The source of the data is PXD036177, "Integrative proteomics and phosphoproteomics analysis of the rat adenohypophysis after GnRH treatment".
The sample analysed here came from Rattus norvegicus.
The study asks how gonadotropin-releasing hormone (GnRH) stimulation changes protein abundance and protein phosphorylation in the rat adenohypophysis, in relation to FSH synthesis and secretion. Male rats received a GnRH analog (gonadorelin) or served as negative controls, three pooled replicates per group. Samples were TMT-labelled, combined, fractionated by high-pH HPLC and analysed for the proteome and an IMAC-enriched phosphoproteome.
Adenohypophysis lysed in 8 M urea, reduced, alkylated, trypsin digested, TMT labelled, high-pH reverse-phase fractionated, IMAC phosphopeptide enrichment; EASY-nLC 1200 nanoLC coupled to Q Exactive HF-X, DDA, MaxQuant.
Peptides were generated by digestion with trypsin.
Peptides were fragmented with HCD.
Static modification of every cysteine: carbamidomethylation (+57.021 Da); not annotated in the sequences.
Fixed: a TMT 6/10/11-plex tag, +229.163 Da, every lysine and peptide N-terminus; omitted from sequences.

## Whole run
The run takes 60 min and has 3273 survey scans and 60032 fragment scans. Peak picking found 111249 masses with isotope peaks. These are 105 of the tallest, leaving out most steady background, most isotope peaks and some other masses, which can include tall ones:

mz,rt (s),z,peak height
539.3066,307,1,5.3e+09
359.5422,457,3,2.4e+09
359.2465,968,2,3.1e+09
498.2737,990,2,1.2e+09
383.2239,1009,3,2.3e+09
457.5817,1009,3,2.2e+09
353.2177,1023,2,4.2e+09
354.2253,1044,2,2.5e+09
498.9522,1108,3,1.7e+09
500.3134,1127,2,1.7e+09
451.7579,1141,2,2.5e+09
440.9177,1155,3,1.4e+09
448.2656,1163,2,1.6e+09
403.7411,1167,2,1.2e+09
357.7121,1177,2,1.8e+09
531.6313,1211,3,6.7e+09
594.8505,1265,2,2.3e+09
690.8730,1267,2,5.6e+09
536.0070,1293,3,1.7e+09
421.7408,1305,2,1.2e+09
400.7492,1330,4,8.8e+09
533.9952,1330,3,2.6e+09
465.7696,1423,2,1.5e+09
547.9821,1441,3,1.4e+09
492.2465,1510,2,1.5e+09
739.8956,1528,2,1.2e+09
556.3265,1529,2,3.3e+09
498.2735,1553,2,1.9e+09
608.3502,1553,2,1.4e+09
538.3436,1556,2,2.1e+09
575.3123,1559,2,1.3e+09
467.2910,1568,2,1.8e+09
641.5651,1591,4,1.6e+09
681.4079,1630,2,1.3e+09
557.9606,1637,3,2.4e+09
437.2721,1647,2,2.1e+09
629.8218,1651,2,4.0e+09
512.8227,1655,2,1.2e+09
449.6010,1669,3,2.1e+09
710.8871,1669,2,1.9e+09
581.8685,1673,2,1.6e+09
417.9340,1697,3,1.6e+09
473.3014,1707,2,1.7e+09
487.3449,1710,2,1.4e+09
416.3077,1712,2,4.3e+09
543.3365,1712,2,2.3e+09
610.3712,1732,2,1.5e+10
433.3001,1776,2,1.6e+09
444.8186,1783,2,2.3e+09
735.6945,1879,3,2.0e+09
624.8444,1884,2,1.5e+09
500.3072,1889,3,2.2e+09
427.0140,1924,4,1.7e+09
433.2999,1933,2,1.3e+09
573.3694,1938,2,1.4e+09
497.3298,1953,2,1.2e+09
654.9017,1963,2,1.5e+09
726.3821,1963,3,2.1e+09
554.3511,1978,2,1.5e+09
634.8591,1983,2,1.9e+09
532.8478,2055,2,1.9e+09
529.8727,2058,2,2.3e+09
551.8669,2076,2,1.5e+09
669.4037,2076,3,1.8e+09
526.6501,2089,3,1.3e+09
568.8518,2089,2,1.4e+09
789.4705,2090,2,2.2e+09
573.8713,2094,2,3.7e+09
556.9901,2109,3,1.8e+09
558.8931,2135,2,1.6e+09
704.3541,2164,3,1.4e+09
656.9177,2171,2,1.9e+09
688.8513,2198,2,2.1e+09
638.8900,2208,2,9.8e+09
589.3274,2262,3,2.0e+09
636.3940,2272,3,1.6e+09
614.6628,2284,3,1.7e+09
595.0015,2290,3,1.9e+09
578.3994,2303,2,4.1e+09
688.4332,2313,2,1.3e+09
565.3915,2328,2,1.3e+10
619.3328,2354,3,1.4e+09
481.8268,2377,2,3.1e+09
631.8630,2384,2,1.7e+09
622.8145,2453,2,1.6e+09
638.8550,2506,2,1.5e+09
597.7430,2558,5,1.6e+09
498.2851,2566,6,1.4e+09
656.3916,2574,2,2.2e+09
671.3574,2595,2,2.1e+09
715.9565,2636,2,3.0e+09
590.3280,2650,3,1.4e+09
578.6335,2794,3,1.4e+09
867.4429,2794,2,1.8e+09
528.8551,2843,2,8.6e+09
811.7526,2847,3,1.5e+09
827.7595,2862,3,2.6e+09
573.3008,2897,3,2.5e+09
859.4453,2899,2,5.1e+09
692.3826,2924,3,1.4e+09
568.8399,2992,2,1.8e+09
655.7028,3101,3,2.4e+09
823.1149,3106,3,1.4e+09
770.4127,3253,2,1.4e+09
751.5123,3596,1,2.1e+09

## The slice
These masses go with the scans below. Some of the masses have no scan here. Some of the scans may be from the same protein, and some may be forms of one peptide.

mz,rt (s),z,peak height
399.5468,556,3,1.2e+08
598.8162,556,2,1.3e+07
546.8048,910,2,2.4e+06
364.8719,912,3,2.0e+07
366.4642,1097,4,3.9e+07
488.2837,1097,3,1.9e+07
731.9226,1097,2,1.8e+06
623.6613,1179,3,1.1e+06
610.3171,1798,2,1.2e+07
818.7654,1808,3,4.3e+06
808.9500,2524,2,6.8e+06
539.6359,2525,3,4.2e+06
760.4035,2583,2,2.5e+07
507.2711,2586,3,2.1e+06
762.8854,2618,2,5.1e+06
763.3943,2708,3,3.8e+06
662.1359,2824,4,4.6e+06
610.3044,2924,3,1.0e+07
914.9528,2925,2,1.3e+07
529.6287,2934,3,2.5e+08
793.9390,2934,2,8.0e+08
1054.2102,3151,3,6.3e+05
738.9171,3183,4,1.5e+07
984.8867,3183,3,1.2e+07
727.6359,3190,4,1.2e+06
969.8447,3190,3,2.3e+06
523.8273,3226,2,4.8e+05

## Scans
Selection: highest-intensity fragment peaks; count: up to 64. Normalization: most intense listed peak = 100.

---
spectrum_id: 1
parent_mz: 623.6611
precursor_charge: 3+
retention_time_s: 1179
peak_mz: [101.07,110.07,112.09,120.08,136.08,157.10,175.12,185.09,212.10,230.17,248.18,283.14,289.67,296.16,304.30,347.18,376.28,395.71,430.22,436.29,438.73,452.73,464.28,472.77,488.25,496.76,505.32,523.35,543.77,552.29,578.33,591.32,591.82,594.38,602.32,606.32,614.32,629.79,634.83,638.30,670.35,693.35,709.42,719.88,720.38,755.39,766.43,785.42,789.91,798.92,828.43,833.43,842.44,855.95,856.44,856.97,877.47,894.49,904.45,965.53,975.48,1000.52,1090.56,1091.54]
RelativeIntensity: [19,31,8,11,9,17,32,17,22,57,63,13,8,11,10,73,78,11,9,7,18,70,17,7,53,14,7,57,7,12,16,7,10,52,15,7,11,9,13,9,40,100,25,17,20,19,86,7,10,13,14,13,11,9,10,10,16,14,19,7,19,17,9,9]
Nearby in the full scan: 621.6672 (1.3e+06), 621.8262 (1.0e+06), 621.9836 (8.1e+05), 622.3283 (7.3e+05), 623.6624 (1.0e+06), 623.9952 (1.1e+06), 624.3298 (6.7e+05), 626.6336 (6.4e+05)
Assigned peaks: 376.28 y(1) +K | 523.35 y(2) +F | 594.38 y(3) +A | 709.42 y(4) +D | 766.43 y(5) +G | 894.49 y(6) +Q | 965.53 y(7) +A | 464.28 b(2) +PH | 578.33 b(3) +N | 289.67 b(3)++ | 693.35 b(4) +D | 347.18 b(4)++ | 395.71 b(5)++ +P | 904.45 b(6) +N | 452.73 b(6)++ | 975.48 b(7) +A | 488.25 b(7)++ | 638.30 b(10)++ +QGD | 877.47 y(6)-NH3 | 543.77 b(8)-NH3++ | 629.79 b(10)-NH3++ | 436.29 a(2) | 212.10 internal-PN | 283.14 internal-PNA | 101.07 Imm-Q | 110.07 Imm-H | 120.08 Imm-F | 230.17 whole tag
Possible sequences: {"PHNDPNAQGDAFK": "99%"}
From: U1 small nuclear ribonucleoprotein 70 kDa (Snrnp70, F7FIU1)

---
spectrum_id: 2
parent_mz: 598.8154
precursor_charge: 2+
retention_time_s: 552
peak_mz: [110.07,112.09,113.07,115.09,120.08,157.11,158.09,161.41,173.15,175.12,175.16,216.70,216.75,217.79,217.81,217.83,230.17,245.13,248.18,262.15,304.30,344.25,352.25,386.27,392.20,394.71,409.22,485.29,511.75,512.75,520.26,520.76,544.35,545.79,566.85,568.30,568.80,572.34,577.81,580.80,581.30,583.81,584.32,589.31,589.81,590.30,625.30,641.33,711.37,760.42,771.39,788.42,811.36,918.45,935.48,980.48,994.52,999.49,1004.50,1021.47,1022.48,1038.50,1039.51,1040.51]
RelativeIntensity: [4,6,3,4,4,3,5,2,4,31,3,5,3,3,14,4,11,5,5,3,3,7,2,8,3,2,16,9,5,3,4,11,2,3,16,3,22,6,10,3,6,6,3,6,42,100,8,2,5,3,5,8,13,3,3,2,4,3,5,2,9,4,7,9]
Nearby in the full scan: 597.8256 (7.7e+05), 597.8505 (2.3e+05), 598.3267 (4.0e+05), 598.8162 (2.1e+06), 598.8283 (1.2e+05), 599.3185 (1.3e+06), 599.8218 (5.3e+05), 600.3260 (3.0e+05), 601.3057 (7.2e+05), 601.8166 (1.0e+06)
Assigned peaks: 175.12 y(1) +R | 262.15 y(2) +S | 409.22 y(3) +F | 625.30 y(5) +SE | 811.36 y(7) +GE | 386.27 b(1) +R | 572.34 b(3) +GE | 788.42 b(5) +SE | 394.71 b(5)++ | 935.48 b(6) +F | 511.75 b(7)++ +S | 157.11 y(1)-H2O | 158.09 y(1)-NH3 | 245.13 y(2)-NH3 | 392.20 y(3)-NH3 | 520.26 y(4)-H2O | 771.39 b(5)-NH3 | 918.45 b(6)-NH3 | 1004.50 b(7)-H2O | 544.35 a(3) | 760.42 a(5) | 589.81 precursor-H2O++ | 590.30 precursor-NH3++ | 112.09 Imm-R-NH3 | 120.08 Imm-F | 230.17 whole tag
Possible sequences: {"RGESEFSR": "95%"}
From: DNA repair protein SWI5 homolog (Swi5, A0A8L2QIG3)

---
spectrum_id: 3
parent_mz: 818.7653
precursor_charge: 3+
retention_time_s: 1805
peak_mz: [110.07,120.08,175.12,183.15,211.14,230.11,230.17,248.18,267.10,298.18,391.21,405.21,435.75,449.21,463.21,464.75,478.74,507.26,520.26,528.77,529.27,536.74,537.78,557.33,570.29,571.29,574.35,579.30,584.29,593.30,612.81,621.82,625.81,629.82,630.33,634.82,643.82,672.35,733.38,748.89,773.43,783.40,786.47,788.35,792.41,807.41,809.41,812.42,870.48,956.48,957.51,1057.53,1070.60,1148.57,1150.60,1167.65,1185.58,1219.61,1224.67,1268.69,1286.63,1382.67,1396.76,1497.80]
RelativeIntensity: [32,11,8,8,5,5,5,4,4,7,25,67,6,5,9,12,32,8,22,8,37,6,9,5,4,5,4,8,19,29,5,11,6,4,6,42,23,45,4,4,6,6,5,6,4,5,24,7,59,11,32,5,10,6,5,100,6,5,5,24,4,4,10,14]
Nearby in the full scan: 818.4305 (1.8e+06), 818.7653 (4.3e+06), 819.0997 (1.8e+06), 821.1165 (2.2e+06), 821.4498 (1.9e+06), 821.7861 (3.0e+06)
Assigned peaks: 175.12 y(1) +R | 773.43 y(7) | 870.48 y(8) +P | 435.75 y(8)++ | 957.51 y(9) +S | 1070.60 y(10) +L | 1167.65 y(11) +P | 1268.69 y(12) +T | 1396.76 y(13) +Q | 1497.80 y(14) +T | 557.33 b(4) | 672.35 b(5) +D | 809.41 b(6) +H | 405.21 b(6)++ | 956.48 b(7) +F | 478.74 b(7)++ | 1057.53 b(8) +T | 529.27 b(8)++ | 1185.58 b(9) +Q | 593.30 b(9)++ | 1286.63 b(10) +T | 643.82 b(10)++ | 748.89 b(12)++ +PL | 792.41 b(13)++ +S | 520.26 b(8)-H2O++ | 584.29 b(9)-H2O++ | 634.82 b(10)-H2O++ | 783.40 b(13)-H2O++ | 812.42 precursor-H2O+++ | 183.15 internal-PL-CO | 211.14 internal-PL | 230.11 internal-TQ | 298.18 internal-PLS | 110.07 Imm-H | 120.08 Imm-F | 230.17 whole tag
Possible sequences: {"GAQADHFTQTPLSPGSQVQVR isolated at M+1": "99%"}
From: Alanyl-tRNA editing protein Aarsd1 (Aarsd1, Q5XI97)

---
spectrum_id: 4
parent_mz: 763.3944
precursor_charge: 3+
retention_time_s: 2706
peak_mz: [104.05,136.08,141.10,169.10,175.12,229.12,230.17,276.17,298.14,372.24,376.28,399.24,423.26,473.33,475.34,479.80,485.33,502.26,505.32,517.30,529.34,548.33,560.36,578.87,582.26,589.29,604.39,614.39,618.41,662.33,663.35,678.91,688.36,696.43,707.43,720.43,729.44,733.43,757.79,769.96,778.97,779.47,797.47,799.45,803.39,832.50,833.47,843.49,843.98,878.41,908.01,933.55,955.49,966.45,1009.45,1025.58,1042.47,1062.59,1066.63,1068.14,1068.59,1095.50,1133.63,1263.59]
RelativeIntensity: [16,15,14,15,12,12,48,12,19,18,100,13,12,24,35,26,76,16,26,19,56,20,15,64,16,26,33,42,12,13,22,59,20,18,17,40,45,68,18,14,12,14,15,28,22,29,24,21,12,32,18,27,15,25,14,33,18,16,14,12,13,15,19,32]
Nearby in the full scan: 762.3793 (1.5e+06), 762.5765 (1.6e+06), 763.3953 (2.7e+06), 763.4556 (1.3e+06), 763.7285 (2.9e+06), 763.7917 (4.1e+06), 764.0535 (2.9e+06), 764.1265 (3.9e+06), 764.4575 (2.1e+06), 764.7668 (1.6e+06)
Assigned peaks: 175.12 y(1) +R | 276.17 y(2) +T | 502.26 y(4) +PE | 589.29 y(5) +S | 688.36 y(6) +V | 803.39 y(7) +D | 966.45 y(8) +Y | 1095.50 y(9) +E | 1263.59 y(11) +PA | 372.24 b(2) +AA | 485.33 b(3) +L | 696.43 b(5) +PN | 797.47 b(6) +T | 1025.58 b(8) +LD | 298.14 internal-PAE | 136.08 Imm-Y | 230.17 whole tag
Possible sequences: {"AALPNTLDPAEYDVSPETR": "99%"}
From: NADH dehydrogenase [ubiquinone] 1 beta subcomplex subunit 4 (Ndufb4, A0A8I5ZPY8)

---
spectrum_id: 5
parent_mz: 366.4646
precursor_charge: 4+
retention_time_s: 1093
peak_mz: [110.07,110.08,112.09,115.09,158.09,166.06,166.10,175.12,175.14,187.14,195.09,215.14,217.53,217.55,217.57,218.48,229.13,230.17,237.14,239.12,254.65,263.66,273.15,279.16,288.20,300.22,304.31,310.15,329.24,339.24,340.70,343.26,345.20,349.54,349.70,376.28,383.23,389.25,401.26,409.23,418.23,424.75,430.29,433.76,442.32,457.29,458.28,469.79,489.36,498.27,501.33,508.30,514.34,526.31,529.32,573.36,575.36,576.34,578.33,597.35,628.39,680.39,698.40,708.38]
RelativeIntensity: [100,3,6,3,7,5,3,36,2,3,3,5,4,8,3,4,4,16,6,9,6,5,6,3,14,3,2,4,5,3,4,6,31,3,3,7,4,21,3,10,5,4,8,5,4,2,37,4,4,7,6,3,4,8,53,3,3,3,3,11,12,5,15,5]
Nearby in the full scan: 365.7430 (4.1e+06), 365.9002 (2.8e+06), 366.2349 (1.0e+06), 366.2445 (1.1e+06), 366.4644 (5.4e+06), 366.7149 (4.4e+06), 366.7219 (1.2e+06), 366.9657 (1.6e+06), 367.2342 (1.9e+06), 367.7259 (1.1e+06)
Assigned peaks: 175.12 y(1) +R | 288.20 y(2) +L | 389.25 y(3) +T | 526.31 y(4) +H | 263.66 y(4)++ | 597.35 y(5) +A | 698.40 y(6) +T | 349.70 y(6)++ | 418.23 y(7)++ +H | 279.16 y(7)+++ | 345.20 b(1) +D | 458.28 b(2) +L | 529.32 b(3) +A | 628.39 b(4) +V | 383.23 b(5)++ +H | 433.76 b(6)++ +T | 158.09 y(1)-NH3 | 508.30 y(4)-H2O | 254.65 y(4)-H2O++ | 680.39 y(6)-H2O | 340.70 y(6)-H2O++ | 409.23 y(7)-H2O++ | 424.75 b(6)-H2O++ | 430.29 a(2) | 501.33 a(3) | 187.14 internal-TL-CO | 215.14 internal-TL | 237.14 internal-VH | 239.12 internal-HT | 310.15 internal-HTA | 110.07 Imm-H | 112.09 Imm-R-NH3 | 230.17 whole tag
Possible sequences: {"DLAVHTAHTLR": "99%"}
From: Alanyl-tRNA editing protein Aarsd1 (Aarsd1, Q5XI97)

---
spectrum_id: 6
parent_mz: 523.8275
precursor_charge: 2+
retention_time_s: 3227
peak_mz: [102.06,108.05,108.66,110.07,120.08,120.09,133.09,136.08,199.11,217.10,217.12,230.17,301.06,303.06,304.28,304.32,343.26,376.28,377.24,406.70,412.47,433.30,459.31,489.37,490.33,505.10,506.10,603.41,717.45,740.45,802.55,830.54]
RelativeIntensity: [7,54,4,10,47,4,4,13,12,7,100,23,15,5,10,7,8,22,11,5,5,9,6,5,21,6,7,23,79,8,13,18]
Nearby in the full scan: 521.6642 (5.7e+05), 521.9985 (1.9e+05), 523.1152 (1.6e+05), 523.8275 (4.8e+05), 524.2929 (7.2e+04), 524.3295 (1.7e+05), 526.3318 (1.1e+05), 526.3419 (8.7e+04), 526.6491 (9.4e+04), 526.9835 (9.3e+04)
Assigned peaks: 217.12 y(2) +PT | 377.24 b(1) +F | 490.33 b(2) +I | 603.41 b(3) +L | 717.45 b(4) +N | 830.54 b(5) +L | 102.06 y(1)-H2O | 199.11 y(2)-H2O | 802.55 a(5) | 120.08 Imm-F | 230.17 whole tag
Possible sequences: {"FILNLPT": "95%"}
From: Proteasome subunit beta type-2 (Psmb2, P40307)

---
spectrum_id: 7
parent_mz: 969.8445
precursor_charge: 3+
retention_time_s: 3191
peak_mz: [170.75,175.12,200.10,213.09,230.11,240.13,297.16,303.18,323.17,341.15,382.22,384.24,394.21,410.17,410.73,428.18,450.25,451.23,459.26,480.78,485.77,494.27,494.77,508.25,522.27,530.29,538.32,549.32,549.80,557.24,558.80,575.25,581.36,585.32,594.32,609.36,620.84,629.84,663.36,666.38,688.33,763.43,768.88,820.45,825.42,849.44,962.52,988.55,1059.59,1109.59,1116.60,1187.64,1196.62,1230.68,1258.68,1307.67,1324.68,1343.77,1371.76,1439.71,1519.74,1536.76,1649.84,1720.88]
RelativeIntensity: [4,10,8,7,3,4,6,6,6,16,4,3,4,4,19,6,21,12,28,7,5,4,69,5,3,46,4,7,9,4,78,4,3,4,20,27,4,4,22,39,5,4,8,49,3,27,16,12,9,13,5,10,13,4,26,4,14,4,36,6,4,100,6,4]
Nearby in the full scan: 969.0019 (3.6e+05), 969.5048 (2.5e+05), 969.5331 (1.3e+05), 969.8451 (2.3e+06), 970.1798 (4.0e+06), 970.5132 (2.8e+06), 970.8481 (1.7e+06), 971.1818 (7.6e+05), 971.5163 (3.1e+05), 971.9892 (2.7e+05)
Assigned peaks: 175.12 y(1) +R | 303.18 y(2) +Q | 450.25 y(3) +F | 549.32 y(4) +V | 663.36 y(5) +N | 849.44 y(6) +W | 962.52 y(7) +L | 1109.59 y(8) +F | 1196.62 y(9) +S | 1324.68 y(10) +Q | 1439.71 y(11) +D | 1536.76 y(12) +P | 768.88 y(12)++ | 1649.84 y(13) +L | 825.42 y(13)++ | 1720.88 y(14) +A | 384.24 b(2) +PG | 538.32 b(4) +PG | 609.36 b(5) +A | 666.38 b(6) +G | 763.43 b(7) +P | 820.45 b(8) +G | 988.55 b(10) +PA | 1059.59 b(11) +A | 1116.60 b(12) +G | 1187.64 b(13) +A | 1258.68 b(14) +A | 1371.76 b(15) +L | 1519.74 y(12)-NH3 | 581.36 a(5) | 1230.68 a(14) | 1343.77 a(15) | 200.10 internal-AAG | 213.09 internal-PD | 240.13 internal-PAA | 297.16 internal-GPAA | 323.17 internal-PGPA | 341.15 internal-PDQ | 394.21 internal-PGPAA | 428.18 internal-PDQS | 451.23 internal-PGPAAG | 575.25 internal-PDQSF | 688.33 internal-PDQSFL
Possible sequences: {"PGPGAGPGPAAGAALPDQSFLWNVFQR": "99%"}
From: Programmed cell death protein 6 (Pdcd6, G3V7W1)

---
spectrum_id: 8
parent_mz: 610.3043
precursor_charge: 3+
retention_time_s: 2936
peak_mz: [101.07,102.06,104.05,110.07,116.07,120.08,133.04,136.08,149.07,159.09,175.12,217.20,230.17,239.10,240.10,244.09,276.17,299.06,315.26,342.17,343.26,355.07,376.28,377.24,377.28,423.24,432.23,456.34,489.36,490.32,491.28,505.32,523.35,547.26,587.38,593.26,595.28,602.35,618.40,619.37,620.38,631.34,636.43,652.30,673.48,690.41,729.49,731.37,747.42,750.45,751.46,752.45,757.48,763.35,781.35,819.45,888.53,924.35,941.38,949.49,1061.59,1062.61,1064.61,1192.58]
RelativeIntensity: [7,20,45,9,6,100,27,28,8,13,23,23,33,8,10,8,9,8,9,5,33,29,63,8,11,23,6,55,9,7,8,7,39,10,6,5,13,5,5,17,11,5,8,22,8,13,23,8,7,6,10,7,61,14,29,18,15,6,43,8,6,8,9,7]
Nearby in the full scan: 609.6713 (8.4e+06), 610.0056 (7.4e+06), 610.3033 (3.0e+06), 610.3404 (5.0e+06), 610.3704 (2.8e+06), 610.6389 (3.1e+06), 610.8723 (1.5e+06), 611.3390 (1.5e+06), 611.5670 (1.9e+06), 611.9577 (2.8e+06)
Assigned peaks: 175.12 y(1) +R | 276.17 y(2) +T | 423.24 y(3) +F | 595.28 y(5) +GD | 652.30 y(6) +G | 781.35 y(7) +Q[Deamidated] | 941.38 y(8) +C | 343.26 b(1) +I | 456.34 b(2) +I | 757.48 b(5) +PGF | 888.53 b(6) +M | 924.35 y(8)-NH3 | 315.26 a(1) | 729.49 a(5) | 244.09 internal-Q[Deamidated]GG | 104.05 Imm-M | 120.08 Imm-F | 133.04 Imm-C(cam) | 230.17 whole tag
Possible sequences: {"IIPGFMCQ[Deamidated]GGDFTR": "99%"}
From: Peptidyl-prolyl cis-trans isomerase A (Ppia, P10111)

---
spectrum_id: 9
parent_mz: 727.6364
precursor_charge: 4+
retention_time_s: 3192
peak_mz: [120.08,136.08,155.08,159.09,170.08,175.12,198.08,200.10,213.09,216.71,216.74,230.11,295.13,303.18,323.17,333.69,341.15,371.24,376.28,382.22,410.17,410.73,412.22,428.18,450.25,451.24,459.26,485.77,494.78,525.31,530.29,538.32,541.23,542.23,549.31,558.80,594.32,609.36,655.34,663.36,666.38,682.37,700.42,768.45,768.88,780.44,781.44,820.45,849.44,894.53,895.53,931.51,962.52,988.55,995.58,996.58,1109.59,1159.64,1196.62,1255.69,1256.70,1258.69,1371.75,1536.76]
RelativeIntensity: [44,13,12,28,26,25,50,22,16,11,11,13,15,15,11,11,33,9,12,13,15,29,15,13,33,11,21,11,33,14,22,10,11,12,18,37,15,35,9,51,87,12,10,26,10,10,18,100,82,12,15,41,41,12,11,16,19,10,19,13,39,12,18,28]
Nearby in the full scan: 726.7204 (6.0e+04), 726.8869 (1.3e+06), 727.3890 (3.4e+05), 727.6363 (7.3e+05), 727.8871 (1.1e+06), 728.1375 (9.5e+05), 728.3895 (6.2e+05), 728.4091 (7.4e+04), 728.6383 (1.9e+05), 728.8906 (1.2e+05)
The same neutral mass as scan 7, at another charge and at about the same time. The peaks in common include scan 7's y(4), y(5), y(6), y(7), y(8), y(9), y(12) and y(12)++.
Assigned peaks: 175.12 y(1) +R | 303.18 y(2) +Q | 450.25 y(3) +F | 549.31 y(4) +V | 663.36 y(5) +N | 849.44 y(6) +W | 962.52 y(7) +L | 1109.59 y(8) +F | 1196.62 y(9) +S | 1536.76 y(12) +PDQ | 768.88 y(12)++ | 538.32 b(4) | 609.36 b(5) +A | 666.38 b(6) +G | 820.45 b(8) +PG | 988.55 b(10) +PA | 1371.75 b(15) | 155.08 internal-GP | 200.10 internal-AAG | 213.09 internal-PD | 323.17 internal-PGPA | 341.15 internal-PDQ | 428.18 internal-PDQS | 120.08 Imm-F | 159.09 Imm-W
Possible sequences: {"PGPGAGPGPAAGAALPDQSFLWNVFQR": "99%"}
From: Programmed cell death protein 6 (Pdcd6, G3V7W1)

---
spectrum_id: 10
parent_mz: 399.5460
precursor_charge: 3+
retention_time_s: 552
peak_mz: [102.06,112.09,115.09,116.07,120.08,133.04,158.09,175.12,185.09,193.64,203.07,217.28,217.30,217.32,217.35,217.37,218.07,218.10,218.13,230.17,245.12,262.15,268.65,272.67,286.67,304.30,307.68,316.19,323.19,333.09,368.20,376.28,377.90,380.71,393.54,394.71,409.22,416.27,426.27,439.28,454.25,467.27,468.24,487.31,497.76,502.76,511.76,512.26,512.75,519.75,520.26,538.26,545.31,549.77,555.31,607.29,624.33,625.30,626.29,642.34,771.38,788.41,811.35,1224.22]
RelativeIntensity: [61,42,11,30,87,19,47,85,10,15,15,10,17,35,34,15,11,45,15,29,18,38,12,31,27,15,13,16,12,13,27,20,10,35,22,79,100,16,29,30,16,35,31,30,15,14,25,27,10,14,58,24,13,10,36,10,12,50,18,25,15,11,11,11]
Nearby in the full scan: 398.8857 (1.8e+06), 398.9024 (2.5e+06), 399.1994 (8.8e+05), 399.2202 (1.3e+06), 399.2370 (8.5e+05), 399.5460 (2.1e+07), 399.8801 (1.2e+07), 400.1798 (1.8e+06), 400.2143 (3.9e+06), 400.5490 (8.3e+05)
The same neutral mass as scan 2, at another charge and at about the same time. Shared peaks include that scan's b(5), b(5)++, b(7)++, y(1), y(2), y(3), y(5) and y(7).
Assigned peaks: 175.12 y(1) +R | 262.15 y(2) +S | 409.22 y(3) +F | 538.26 y(4) +E | 625.30 y(5) +S | 811.35 y(7) +GE | 193.64 b(1)++ +R | 286.67 b(3)++ +GE | 788.41 b(5) +SE | 394.71 b(5)++ | 468.24 b(6)++ +F | 511.76 b(7)++ +S | 158.09 y(1)-NH3 | 245.12 y(2)-NH3 | 520.26 y(4)-H2O | 607.29 y(5)-H2O | 426.27 b(2)-NH3 | 555.31 b(3)-NH3 | 642.34 b(4)-NH3 | 771.38 b(5)-NH3 | 502.76 b(7)-H2O++ | 393.54 precursor-H2O+++ | 102.06 Imm-E | 112.09 Imm-R-NH3 | 120.08 Imm-F | 230.17 whole tag | 512.26 b(7)++ M+1
Possible sequences: {"RGESEFSR": "99%"}
From: DNA repair protein SWI5 homolog (Swi5, A0A8L2QIG3)

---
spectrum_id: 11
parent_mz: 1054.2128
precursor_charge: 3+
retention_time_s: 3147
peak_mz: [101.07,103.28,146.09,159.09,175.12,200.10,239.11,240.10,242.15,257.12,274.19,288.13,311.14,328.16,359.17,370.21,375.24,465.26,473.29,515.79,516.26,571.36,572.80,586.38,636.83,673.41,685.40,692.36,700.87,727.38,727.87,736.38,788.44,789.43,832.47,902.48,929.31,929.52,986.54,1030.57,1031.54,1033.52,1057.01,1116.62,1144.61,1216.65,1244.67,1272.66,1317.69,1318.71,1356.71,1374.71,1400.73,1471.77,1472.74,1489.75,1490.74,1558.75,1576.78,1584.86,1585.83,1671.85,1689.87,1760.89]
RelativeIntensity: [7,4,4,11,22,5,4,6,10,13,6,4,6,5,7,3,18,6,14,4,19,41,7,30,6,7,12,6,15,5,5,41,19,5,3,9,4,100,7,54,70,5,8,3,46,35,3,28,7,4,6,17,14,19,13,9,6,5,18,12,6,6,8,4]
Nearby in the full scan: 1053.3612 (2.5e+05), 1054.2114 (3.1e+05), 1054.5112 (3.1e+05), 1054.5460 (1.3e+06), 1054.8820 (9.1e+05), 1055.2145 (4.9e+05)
Assigned peaks: 175.12 y(1) +R | 274.19 y(2) +V | 375.24 y(3) +T | 571.36 y(5) +PV | 685.40 y(6) +N | 832.47 y(7) +F | 929.52 y(8) +P | 465.26 y(8)++ | 1030.57 y(9) +T | 515.79 y(9)++ | 1216.65 y(10) +W | 1317.69 y(11) +T | 1374.71 y(12) +G | 1489.75 y(13) +N[Deamidated] | 1576.78 y(14) +S | 1689.87 y(15) +L | 1760.89 y(16) +A | 473.29 b(3) +SGV | 586.38 b(4) +I | 673.41 b(5) +S | 788.44 b(6) +D | 902.48 b(7) +N | 1144.61 b(9) +EL | 1272.66 b(10) +Q | 1400.73 b(11) +Q | 1471.77 b(12) +A | 1584.86 b(13) +L | 1356.71 y(12)-H2O | 1558.75 y(14)-H2O | 1116.62 a(9) | 1244.67 a(10) | 200.10 internal-QA | 242.15 internal-LQ | 257.12 internal-QQ | 288.13 internal-TW | 328.16 internal-QQA | 359.17 internal-PFN | 370.21 internal-LQQ | 101.07 Imm-Q | 159.09 Imm-W
Possible sequences: {"SGVISDNELQQALSN[Deamidated]GTWTPFNPVTVR": "99%"}
From: Programmed cell death protein 6 (Pdcd6, G3V7W1)

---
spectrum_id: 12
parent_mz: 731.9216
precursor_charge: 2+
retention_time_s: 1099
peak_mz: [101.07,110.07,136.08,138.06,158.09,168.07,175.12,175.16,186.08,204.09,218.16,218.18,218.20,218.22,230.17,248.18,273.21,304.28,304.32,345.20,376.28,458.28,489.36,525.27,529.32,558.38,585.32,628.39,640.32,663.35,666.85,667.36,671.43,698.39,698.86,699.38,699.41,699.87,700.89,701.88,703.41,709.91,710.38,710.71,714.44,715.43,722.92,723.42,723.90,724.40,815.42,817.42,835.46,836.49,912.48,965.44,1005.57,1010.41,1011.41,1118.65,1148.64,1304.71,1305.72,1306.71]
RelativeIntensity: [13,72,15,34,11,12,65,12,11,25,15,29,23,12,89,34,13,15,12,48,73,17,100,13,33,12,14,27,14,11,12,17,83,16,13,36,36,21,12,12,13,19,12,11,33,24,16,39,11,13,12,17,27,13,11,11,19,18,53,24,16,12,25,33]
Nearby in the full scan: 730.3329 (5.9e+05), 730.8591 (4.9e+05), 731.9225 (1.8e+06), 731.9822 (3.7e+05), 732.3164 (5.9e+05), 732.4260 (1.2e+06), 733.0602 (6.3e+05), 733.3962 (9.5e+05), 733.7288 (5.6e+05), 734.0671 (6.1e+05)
The same neutral mass as scan 5, at another charge and at about the same time. Recurring here: that scan's b(1), b(2), b(3), b(4), y(1) and y(6).
Assigned peaks: 175.12 y(1) +R | 698.39 y(6) | 835.46 y(7) +H | 1005.57 y(9) +AV | 1118.65 y(10) +L | 345.20 b(1) +D | 458.28 b(2) +L | 529.32 b(3) +A | 628.39 b(4) +V | 158.09 y(1)-NH3 | 722.92 precursor-H2O++ | 723.42 precursor-NH3++ | 110.07 Imm-H | 230.17 whole tag
Possible sequences: {"DLAVHTAHTLR": "98%"}
From: Alanyl-tRNA editing protein Aarsd1 (Aarsd1, Q5XI97)

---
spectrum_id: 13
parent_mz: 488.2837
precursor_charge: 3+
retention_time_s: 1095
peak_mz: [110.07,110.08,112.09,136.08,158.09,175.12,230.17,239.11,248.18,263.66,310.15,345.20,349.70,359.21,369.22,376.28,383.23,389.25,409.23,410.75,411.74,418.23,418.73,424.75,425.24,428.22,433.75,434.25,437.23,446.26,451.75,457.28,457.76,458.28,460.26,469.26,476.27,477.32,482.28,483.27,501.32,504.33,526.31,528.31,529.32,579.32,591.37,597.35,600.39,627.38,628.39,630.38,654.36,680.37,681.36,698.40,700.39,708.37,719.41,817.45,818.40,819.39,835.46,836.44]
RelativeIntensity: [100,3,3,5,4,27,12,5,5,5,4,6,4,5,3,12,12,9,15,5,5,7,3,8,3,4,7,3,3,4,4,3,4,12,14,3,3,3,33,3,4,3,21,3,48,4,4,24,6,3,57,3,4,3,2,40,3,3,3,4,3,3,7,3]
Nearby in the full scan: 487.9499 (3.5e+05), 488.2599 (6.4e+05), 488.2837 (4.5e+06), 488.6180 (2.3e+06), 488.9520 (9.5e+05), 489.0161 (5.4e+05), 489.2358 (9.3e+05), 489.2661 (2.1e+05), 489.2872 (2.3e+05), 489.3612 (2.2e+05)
The same neutral mass as scan 5, at another charge and at about the same time. Recurring here: that scan's y(1), y(3), y(4), y(4)++, y(5), y(6), y(6)++ and y(7)++.
Assigned peaks: 175.12 y(1) +R | 389.25 y(3) +TL | 526.31 y(4) +H | 263.66 y(4)++ | 597.35 y(5) +A | 698.40 y(6) +T | 349.70 y(6)++ | 835.46 y(7) +H | 418.23 y(7)++ | 345.20 b(1) +D | 458.28 b(2) +L | 529.32 b(3) +A | 628.39 b(4) +V | 383.23 b(5)++ +H | 433.75 b(6)++ +T | 158.09 y(1)-NH3 | 817.45 y(7)-H2O | 409.23 y(7)-H2O++ | 424.75 b(6)-H2O++ | 460.26 b(7)-H2O++ | 579.32 b(9)-H2O++ | 600.39 a(4) | 482.28 precursor-H2O+++ | 239.11 internal-HT | 310.15 internal-HTA | 110.07 Imm-H | 112.09 Imm-R-NH3 | 230.17 whole tag
Possible sequences: {"DLAVHTAHTLR": "99%"}
From: Alanyl-tRNA editing protein Aarsd1 (Aarsd1, Q5XI97)

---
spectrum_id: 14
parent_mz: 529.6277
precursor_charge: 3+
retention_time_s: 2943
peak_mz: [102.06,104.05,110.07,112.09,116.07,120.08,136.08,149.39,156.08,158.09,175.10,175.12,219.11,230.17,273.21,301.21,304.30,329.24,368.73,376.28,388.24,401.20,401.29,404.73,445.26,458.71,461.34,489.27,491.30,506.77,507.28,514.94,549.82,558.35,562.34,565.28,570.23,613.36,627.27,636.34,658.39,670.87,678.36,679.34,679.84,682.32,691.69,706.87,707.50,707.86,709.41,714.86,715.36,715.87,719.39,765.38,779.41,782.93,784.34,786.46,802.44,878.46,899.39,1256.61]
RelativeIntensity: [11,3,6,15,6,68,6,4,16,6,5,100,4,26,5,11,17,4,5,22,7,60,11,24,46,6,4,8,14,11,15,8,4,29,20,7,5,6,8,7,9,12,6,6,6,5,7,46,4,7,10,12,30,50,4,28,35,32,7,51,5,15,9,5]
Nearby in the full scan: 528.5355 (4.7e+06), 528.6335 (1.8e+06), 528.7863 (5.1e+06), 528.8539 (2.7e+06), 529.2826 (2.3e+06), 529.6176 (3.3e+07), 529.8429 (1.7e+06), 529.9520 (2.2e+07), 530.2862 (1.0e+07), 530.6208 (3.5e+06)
Assigned peaks: 376.28 y(1) +K | 491.30 y(2) +D | 562.34 y(3) +A | 709.41 y(4) +F | 329.24 b(1) +V | 489.27 b(2) +C | 636.34 b(3) +F | 765.38 b(4) +E | 878.46 b(5) +L | 102.06 Imm-E | 120.08 Imm-F | 230.17 whole tag
Possible sequences: {"VCFELFADK": "99%"}
From: Peptidyl-prolyl cis-trans isomerase A (Ppia, P10111)

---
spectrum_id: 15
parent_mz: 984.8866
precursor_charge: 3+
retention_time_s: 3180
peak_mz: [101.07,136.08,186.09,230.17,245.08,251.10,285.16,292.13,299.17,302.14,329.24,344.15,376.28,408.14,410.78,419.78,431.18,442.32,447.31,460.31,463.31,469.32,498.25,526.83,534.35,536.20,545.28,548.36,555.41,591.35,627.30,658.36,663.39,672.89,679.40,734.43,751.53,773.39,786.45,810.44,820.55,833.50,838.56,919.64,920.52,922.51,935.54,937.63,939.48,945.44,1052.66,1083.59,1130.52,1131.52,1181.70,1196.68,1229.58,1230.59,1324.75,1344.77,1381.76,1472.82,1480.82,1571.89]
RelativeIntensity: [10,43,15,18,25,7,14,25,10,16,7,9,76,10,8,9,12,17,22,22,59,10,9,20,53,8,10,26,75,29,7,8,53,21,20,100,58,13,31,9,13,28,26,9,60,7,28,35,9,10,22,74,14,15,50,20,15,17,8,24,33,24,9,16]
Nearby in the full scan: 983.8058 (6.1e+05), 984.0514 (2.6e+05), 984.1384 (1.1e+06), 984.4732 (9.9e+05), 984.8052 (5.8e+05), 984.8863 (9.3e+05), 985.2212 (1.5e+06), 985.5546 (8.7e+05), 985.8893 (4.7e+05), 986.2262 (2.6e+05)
Assigned peaks: 376.28 y(1) +K | 463.31 y(2) +S | 534.35 y(3) +A | 663.39 y(4) +E | 734.43 y(5) +A | 833.50 y(6) +V | 920.52 y(7) +S | 1083.59 y(8) +Y | 1196.68 y(9) +L | 1324.75 y(10) +Q | 1381.76 y(11) +G | 1480.82 y(12) +V | 329.24 b(1) +V | 442.32 b(2) +I | 555.41 b(3) +L | 751.53 b(5) +PV | 838.56 b(6) +S | 937.63 b(7) +V | 1052.66 b(8) +D | 1181.70 b(9) +E | 1344.77 b(10) +Y | 1472.82 b(11) +Q | 1571.89 b(12) +V | 820.55 b(6)-H2O | 186.09 internal-GQ | 245.08 internal-DE | 251.10 internal-YS | 285.16 internal-QVG | 292.13 internal-YQ | 299.17 internal-GQL | 302.14 internal-SVD | 344.15 internal-VDE | 408.14 internal-DEY | 431.18 internal-SVDE | 498.25 internal-PVSVD | 536.20 internal-DEYQ | 627.30 internal-PVSVDE | 101.07 Imm-Q | 136.08 Imm-Y | 230.17 whole tag
Possible sequences: {"VILPVSVDEYQVGQLYSVAEASK": "99%"}
From: Phosphatidylinositol transfer protein alpha isoform (Pitpna, P16446)

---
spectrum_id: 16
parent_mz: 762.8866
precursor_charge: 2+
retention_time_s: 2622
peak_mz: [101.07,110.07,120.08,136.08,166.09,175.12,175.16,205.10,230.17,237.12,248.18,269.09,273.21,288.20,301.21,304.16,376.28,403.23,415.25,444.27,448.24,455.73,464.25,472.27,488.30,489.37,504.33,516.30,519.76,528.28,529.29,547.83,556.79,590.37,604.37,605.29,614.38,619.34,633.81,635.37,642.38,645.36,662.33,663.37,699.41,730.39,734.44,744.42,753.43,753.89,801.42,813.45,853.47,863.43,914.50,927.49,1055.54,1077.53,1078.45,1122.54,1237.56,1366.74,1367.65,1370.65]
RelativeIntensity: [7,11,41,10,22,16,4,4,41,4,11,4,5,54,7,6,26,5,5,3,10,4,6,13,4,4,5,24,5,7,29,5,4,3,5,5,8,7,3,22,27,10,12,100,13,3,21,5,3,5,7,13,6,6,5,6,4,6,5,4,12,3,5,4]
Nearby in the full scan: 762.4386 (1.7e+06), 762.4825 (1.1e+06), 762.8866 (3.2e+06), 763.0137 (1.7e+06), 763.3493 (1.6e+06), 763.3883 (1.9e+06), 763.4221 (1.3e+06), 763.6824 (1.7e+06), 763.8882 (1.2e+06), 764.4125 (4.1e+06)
Assigned peaks: 175.12 y(1) +R | 288.20 y(2) +I | 403.23 y(3) +D | 863.43 y(7) | 1077.53 y(9) +VD | 448.24 b(1) +W[Dioxidation] | 662.33 b(3) +VD | 1122.54 b(7) | 1237.56 b(8) +D | 529.29 b(2)-H2O | 753.89 precursor-H2O++ | 230.17 whole tag
Possible sequences: {"W[Dioxidation]VDLTMDDIR": "90%"}
From: Phosphatidylinositol transfer protein alpha isoform (Pitpna, P16446)

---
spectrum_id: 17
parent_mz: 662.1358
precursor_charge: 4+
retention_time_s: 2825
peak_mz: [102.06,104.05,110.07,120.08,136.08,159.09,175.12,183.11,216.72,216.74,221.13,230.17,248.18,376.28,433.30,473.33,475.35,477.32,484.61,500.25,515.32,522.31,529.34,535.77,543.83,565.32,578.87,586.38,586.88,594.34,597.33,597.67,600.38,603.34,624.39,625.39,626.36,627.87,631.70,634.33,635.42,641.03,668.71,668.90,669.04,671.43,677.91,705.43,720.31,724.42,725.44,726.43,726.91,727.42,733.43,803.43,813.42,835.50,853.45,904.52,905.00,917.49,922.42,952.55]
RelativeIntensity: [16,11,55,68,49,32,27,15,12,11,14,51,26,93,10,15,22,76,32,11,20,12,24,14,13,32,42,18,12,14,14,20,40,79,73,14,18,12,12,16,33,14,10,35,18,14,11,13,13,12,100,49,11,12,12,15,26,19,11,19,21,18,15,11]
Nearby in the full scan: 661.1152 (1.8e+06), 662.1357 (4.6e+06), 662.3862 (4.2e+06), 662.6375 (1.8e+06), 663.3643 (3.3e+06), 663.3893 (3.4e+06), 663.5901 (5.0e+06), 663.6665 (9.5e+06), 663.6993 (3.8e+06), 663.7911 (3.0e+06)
Assigned peaks: 376.28 y(1) +K | 477.32 y(2) +T | 624.39 y(3) +F | 725.44 y(4) +T | 515.32 b(5)++ | 543.83 b(6)++ +G | 600.38 b(7)++ +I | 668.90 b(8)++ +H | 484.61 b(9)+++ +N[Deamidated] | 522.31 b(10)+++ +L | 565.32 b(11)+++ +E | 603.34 b(12)+++ +N | 641.03 b(13)+++ +I | 102.06 Imm-E | 110.07 Imm-H | 120.08 Imm-F | 230.17 whole tag
Possible sequences: {"VIDKDGIHN[Deamidated]LENITFTK": "70%", "VIDKDGIHNLEN[Deamidated]ITFTK": "20%"}
From: Proteasome subunit beta type-2 (Psmb2, P40307)

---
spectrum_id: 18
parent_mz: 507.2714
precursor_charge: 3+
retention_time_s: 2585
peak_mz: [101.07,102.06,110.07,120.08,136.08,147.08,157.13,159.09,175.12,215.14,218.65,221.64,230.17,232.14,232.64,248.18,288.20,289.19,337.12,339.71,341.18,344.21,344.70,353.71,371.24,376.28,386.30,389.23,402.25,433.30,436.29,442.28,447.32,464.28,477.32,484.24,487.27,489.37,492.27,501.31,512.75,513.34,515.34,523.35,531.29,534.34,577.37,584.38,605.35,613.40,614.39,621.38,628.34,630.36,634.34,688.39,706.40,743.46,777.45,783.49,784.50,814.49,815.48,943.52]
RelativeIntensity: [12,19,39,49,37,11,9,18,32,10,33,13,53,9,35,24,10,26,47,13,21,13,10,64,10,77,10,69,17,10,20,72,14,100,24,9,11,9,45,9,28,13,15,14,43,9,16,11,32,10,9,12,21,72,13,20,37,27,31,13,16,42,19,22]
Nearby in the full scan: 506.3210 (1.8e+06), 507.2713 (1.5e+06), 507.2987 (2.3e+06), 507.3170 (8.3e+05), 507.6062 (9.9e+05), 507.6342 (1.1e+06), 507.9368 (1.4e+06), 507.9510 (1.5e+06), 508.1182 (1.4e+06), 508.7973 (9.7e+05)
Assigned peaks: 175.12 y(1) +R | 232.14 y(2) +G | 442.28 y(4) +PL | 221.64 y(4)++ | 628.34 y(6) +GE | 492.27 b(2) +FD | 605.35 b(3) +I | 706.40 b(4) +T | 688.39 b(4)-H2O | 102.06 Imm-E | 120.08 Imm-F | 230.17 whole tag
Possible sequences: {"FDITADGEPLGR": "99%"}
From: Peptidyl-prolyl cis-trans isomerase A (Ppia, P10111)

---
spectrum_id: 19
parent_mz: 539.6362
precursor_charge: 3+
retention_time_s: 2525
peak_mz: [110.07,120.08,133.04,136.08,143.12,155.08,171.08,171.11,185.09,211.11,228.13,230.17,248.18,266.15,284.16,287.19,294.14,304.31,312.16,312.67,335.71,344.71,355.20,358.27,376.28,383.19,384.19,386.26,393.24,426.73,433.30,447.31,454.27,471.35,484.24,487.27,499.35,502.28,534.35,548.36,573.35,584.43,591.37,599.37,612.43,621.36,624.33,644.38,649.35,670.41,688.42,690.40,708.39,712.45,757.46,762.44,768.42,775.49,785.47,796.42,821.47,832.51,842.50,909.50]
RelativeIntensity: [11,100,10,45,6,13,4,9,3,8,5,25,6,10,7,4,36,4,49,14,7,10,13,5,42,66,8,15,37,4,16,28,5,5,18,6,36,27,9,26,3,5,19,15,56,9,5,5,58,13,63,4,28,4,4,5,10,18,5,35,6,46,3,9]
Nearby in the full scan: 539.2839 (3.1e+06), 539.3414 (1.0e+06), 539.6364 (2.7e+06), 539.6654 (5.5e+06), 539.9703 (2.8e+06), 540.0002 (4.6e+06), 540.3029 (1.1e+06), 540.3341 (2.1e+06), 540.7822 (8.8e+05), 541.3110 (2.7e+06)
Assigned peaks: 376.28 y(1) +K | 447.31 y(2) +A | 548.36 y(3) +T | 708.39 y(4) +C | 821.47 y(5) +I | 287.19 b(1) +G | 502.28 b(3) +SQ | 649.35 b(4) +F | 796.42 b(5) +F | 909.50 b(6) +I | 358.27 y(1)-H2O | 621.36 a(4) | 768.42 a(5) | 120.08 Imm-F | 133.04 Imm-C(cam) | 230.17 whole tag
Possible sequences: {"GSQFFICTAK": "99%"}
From: Peptidyl-prolyl cis-trans isomerase A (Ppia, P10111)

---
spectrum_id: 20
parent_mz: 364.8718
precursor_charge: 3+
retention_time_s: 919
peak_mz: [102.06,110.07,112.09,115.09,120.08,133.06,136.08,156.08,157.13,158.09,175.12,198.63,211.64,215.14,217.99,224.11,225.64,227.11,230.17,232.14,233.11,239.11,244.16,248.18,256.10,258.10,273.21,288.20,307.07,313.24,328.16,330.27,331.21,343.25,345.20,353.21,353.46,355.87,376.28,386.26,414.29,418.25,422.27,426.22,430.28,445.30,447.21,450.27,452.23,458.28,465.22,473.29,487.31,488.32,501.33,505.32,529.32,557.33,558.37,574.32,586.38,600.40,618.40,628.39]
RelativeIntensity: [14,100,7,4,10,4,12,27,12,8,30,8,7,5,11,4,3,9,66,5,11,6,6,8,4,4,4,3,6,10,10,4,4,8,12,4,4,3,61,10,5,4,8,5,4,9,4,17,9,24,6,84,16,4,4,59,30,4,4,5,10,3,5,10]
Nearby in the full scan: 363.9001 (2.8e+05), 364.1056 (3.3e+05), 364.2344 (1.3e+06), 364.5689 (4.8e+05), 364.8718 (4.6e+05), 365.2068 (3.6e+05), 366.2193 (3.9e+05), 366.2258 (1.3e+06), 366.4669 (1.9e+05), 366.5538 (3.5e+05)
Against scan 12, this peptide measures about 370.24 Da lighter. The peaks in common include scan 12's b(1), b(2), b(3) and b(4). Shifted by that mass: scan 12's y(6) to 328.16 (y(3) here), y(7) to 465.22 (y(4) here).
Assigned peaks: 156.08 y(1) +H | 227.11 y(2) +A | 328.16 y(3) +T | 465.22 y(4) +H | 233.11 y(4)++ | 345.20 b(1) +D | 458.28 b(2) +L | 529.32 b(3) +A | 628.39 b(4) +V | 447.21 y(4)-H2O | 224.11 y(4)-H2O++ | 430.28 a(2) | 501.33 a(3) | 600.40 a(4) | 110.07 Imm-H | 230.17 whole tag
Possible sequences: {"DLAVHTAH": "99%"}
From: Alanyl-tRNA editing protein Aarsd1 (Aarsd1, Q5XI97)

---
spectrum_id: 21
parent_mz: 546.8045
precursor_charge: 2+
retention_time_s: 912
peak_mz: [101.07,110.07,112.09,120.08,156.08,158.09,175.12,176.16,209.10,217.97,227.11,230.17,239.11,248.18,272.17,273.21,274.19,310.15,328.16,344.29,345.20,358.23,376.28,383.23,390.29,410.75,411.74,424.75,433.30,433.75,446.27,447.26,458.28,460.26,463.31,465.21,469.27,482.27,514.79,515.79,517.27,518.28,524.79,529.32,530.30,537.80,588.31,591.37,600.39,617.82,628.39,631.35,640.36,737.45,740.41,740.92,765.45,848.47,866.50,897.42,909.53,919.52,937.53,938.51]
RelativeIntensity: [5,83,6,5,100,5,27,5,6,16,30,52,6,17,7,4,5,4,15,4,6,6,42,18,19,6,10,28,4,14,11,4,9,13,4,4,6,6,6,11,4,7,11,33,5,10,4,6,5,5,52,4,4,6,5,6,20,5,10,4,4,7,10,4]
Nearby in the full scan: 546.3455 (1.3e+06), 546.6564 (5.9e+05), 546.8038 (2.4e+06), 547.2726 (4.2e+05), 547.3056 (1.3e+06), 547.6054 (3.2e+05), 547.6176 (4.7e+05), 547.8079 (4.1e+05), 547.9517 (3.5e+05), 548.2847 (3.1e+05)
The same neutral mass as scan 20, in a different charge state and at about the same time. Shared peaks include scan 20's b(1), b(2), b(3), b(4), y(1), y(2) and y(3).
Assigned peaks: 156.08 y(1) +H | 227.11 y(2) +A | 328.16 y(3) +T | 345.20 b(1) +D | 458.28 b(2) +L | 529.32 b(3) +A | 628.39 b(4) +V | 765.45 b(5) +H | 383.23 b(5)++ | 866.50 b(6) +T | 433.75 b(6)++ | 937.53 b(7) +A | 469.27 b(7)++ | 209.10 y(2)-H2O | 310.15 y(3)-H2O | 424.75 b(6)-H2O++ | 919.52 b(7)-H2O | 460.26 b(7)-H2O++ | 737.45 a(5) | 909.53 a(7) | 537.80 precursor-H2O++ | 239.11 internal-HT | 110.07 Imm-H | 230.17 whole tag
Possible sequences: {"DLAVHTAH": "99%"}
From: Alanyl-tRNA editing protein Aarsd1 (Aarsd1, Q5XI97)

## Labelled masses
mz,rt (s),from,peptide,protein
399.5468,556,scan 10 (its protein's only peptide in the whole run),RGESEFSR,Swi5 (rests on one peptide)
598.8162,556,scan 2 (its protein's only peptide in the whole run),RGESEFSR,Swi5 (rests on one peptide)
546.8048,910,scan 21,DLAVHTAH,Aarsd1
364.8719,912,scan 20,DLAVHTAH,Aarsd1
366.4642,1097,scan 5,DLAVHTAHTLR,Aarsd1
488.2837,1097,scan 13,DLAVHTAHTLR,Aarsd1
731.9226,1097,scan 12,DLAVHTAHTLR,Aarsd1
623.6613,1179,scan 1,PHNDPNAQGDAFK,Snrnp70
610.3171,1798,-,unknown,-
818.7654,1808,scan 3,GAQADHFTQTPLSPGSQVQVR isolated at M+1,Aarsd1
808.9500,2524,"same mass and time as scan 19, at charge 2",GSQFFICTAK,Ppia
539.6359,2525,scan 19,GSQFFICTAK,Ppia
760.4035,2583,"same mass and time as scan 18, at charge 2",FDITADGEPLGR,Ppia
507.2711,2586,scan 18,FDITADGEPLGR,Ppia
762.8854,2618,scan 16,W[Dioxidation]VDLTMDDIR,Pitpna
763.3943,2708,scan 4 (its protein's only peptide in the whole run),AALPNTLDPAEYDVSPETR,Ndufb4 (rests on one peptide)
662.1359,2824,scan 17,VIDKDGIHN[Deamidated]LENITFTK (site uncertain),Psmb2
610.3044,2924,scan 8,IIPGFMCQ[Deamidated]GGDFTR,Ppia
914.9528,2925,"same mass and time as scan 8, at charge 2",IIPGFMCQ[Deamidated]GGDFTR,Ppia
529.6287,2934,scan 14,VCFELFADK,Ppia
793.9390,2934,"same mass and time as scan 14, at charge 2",VCFELFADK,Ppia
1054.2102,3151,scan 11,SGVISDNELQQALSN[Deamidated]GTWTPFNPVTVR,Pdcd6
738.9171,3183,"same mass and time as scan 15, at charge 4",VILPVSVDEYQVGQLYSVAEASK,Pitpna
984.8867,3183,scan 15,VILPVSVDEYQVGQLYSVAEASK,Pitpna
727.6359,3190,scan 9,PGPGAGPGPAAGAALPDQSFLWNVFQR,Pdcd6
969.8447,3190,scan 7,PGPGAGPGPAAGAALPDQSFLWNVFQR,Pdcd6
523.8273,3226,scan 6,FILNLPT,Psmb2

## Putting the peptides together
- Scans 3, 5, 12, 13, 20 and 21: 3 peptides of Alanyl-tRNA editing protein Aarsd1 (Aarsd1, Q5XI97). These scans cover residues 76-96 and 295-305 of its 412 residues.
- Scans 6 and 17: 2 peptides of Proteasome subunit beta type-2 (Psmb2, P40307). These scans cover residues 171-177 and 182-198 of its 201 residues.
- Scans 7, 9 and 11: 2 peptides of Programmed cell death protein 6 (Pdcd6, G3V7W1). These scans cover residues 8-34 and 40-66 of its 191 residues.
- Scans 8, 14, 18 and 19: 4 peptides of Peptidyl-prolyl cis-trans isomerase A (Ppia, P10111). These scans cover residues 8-28, 56-69 and 109-118 of its 164 residues.
- Scans 15 and 16: 2 peptides of Phosphatidylinositol transfer protein alpha isoform (Pitpna, P16446). These scans cover residues 9-31 and 236-245 of its 271 residues.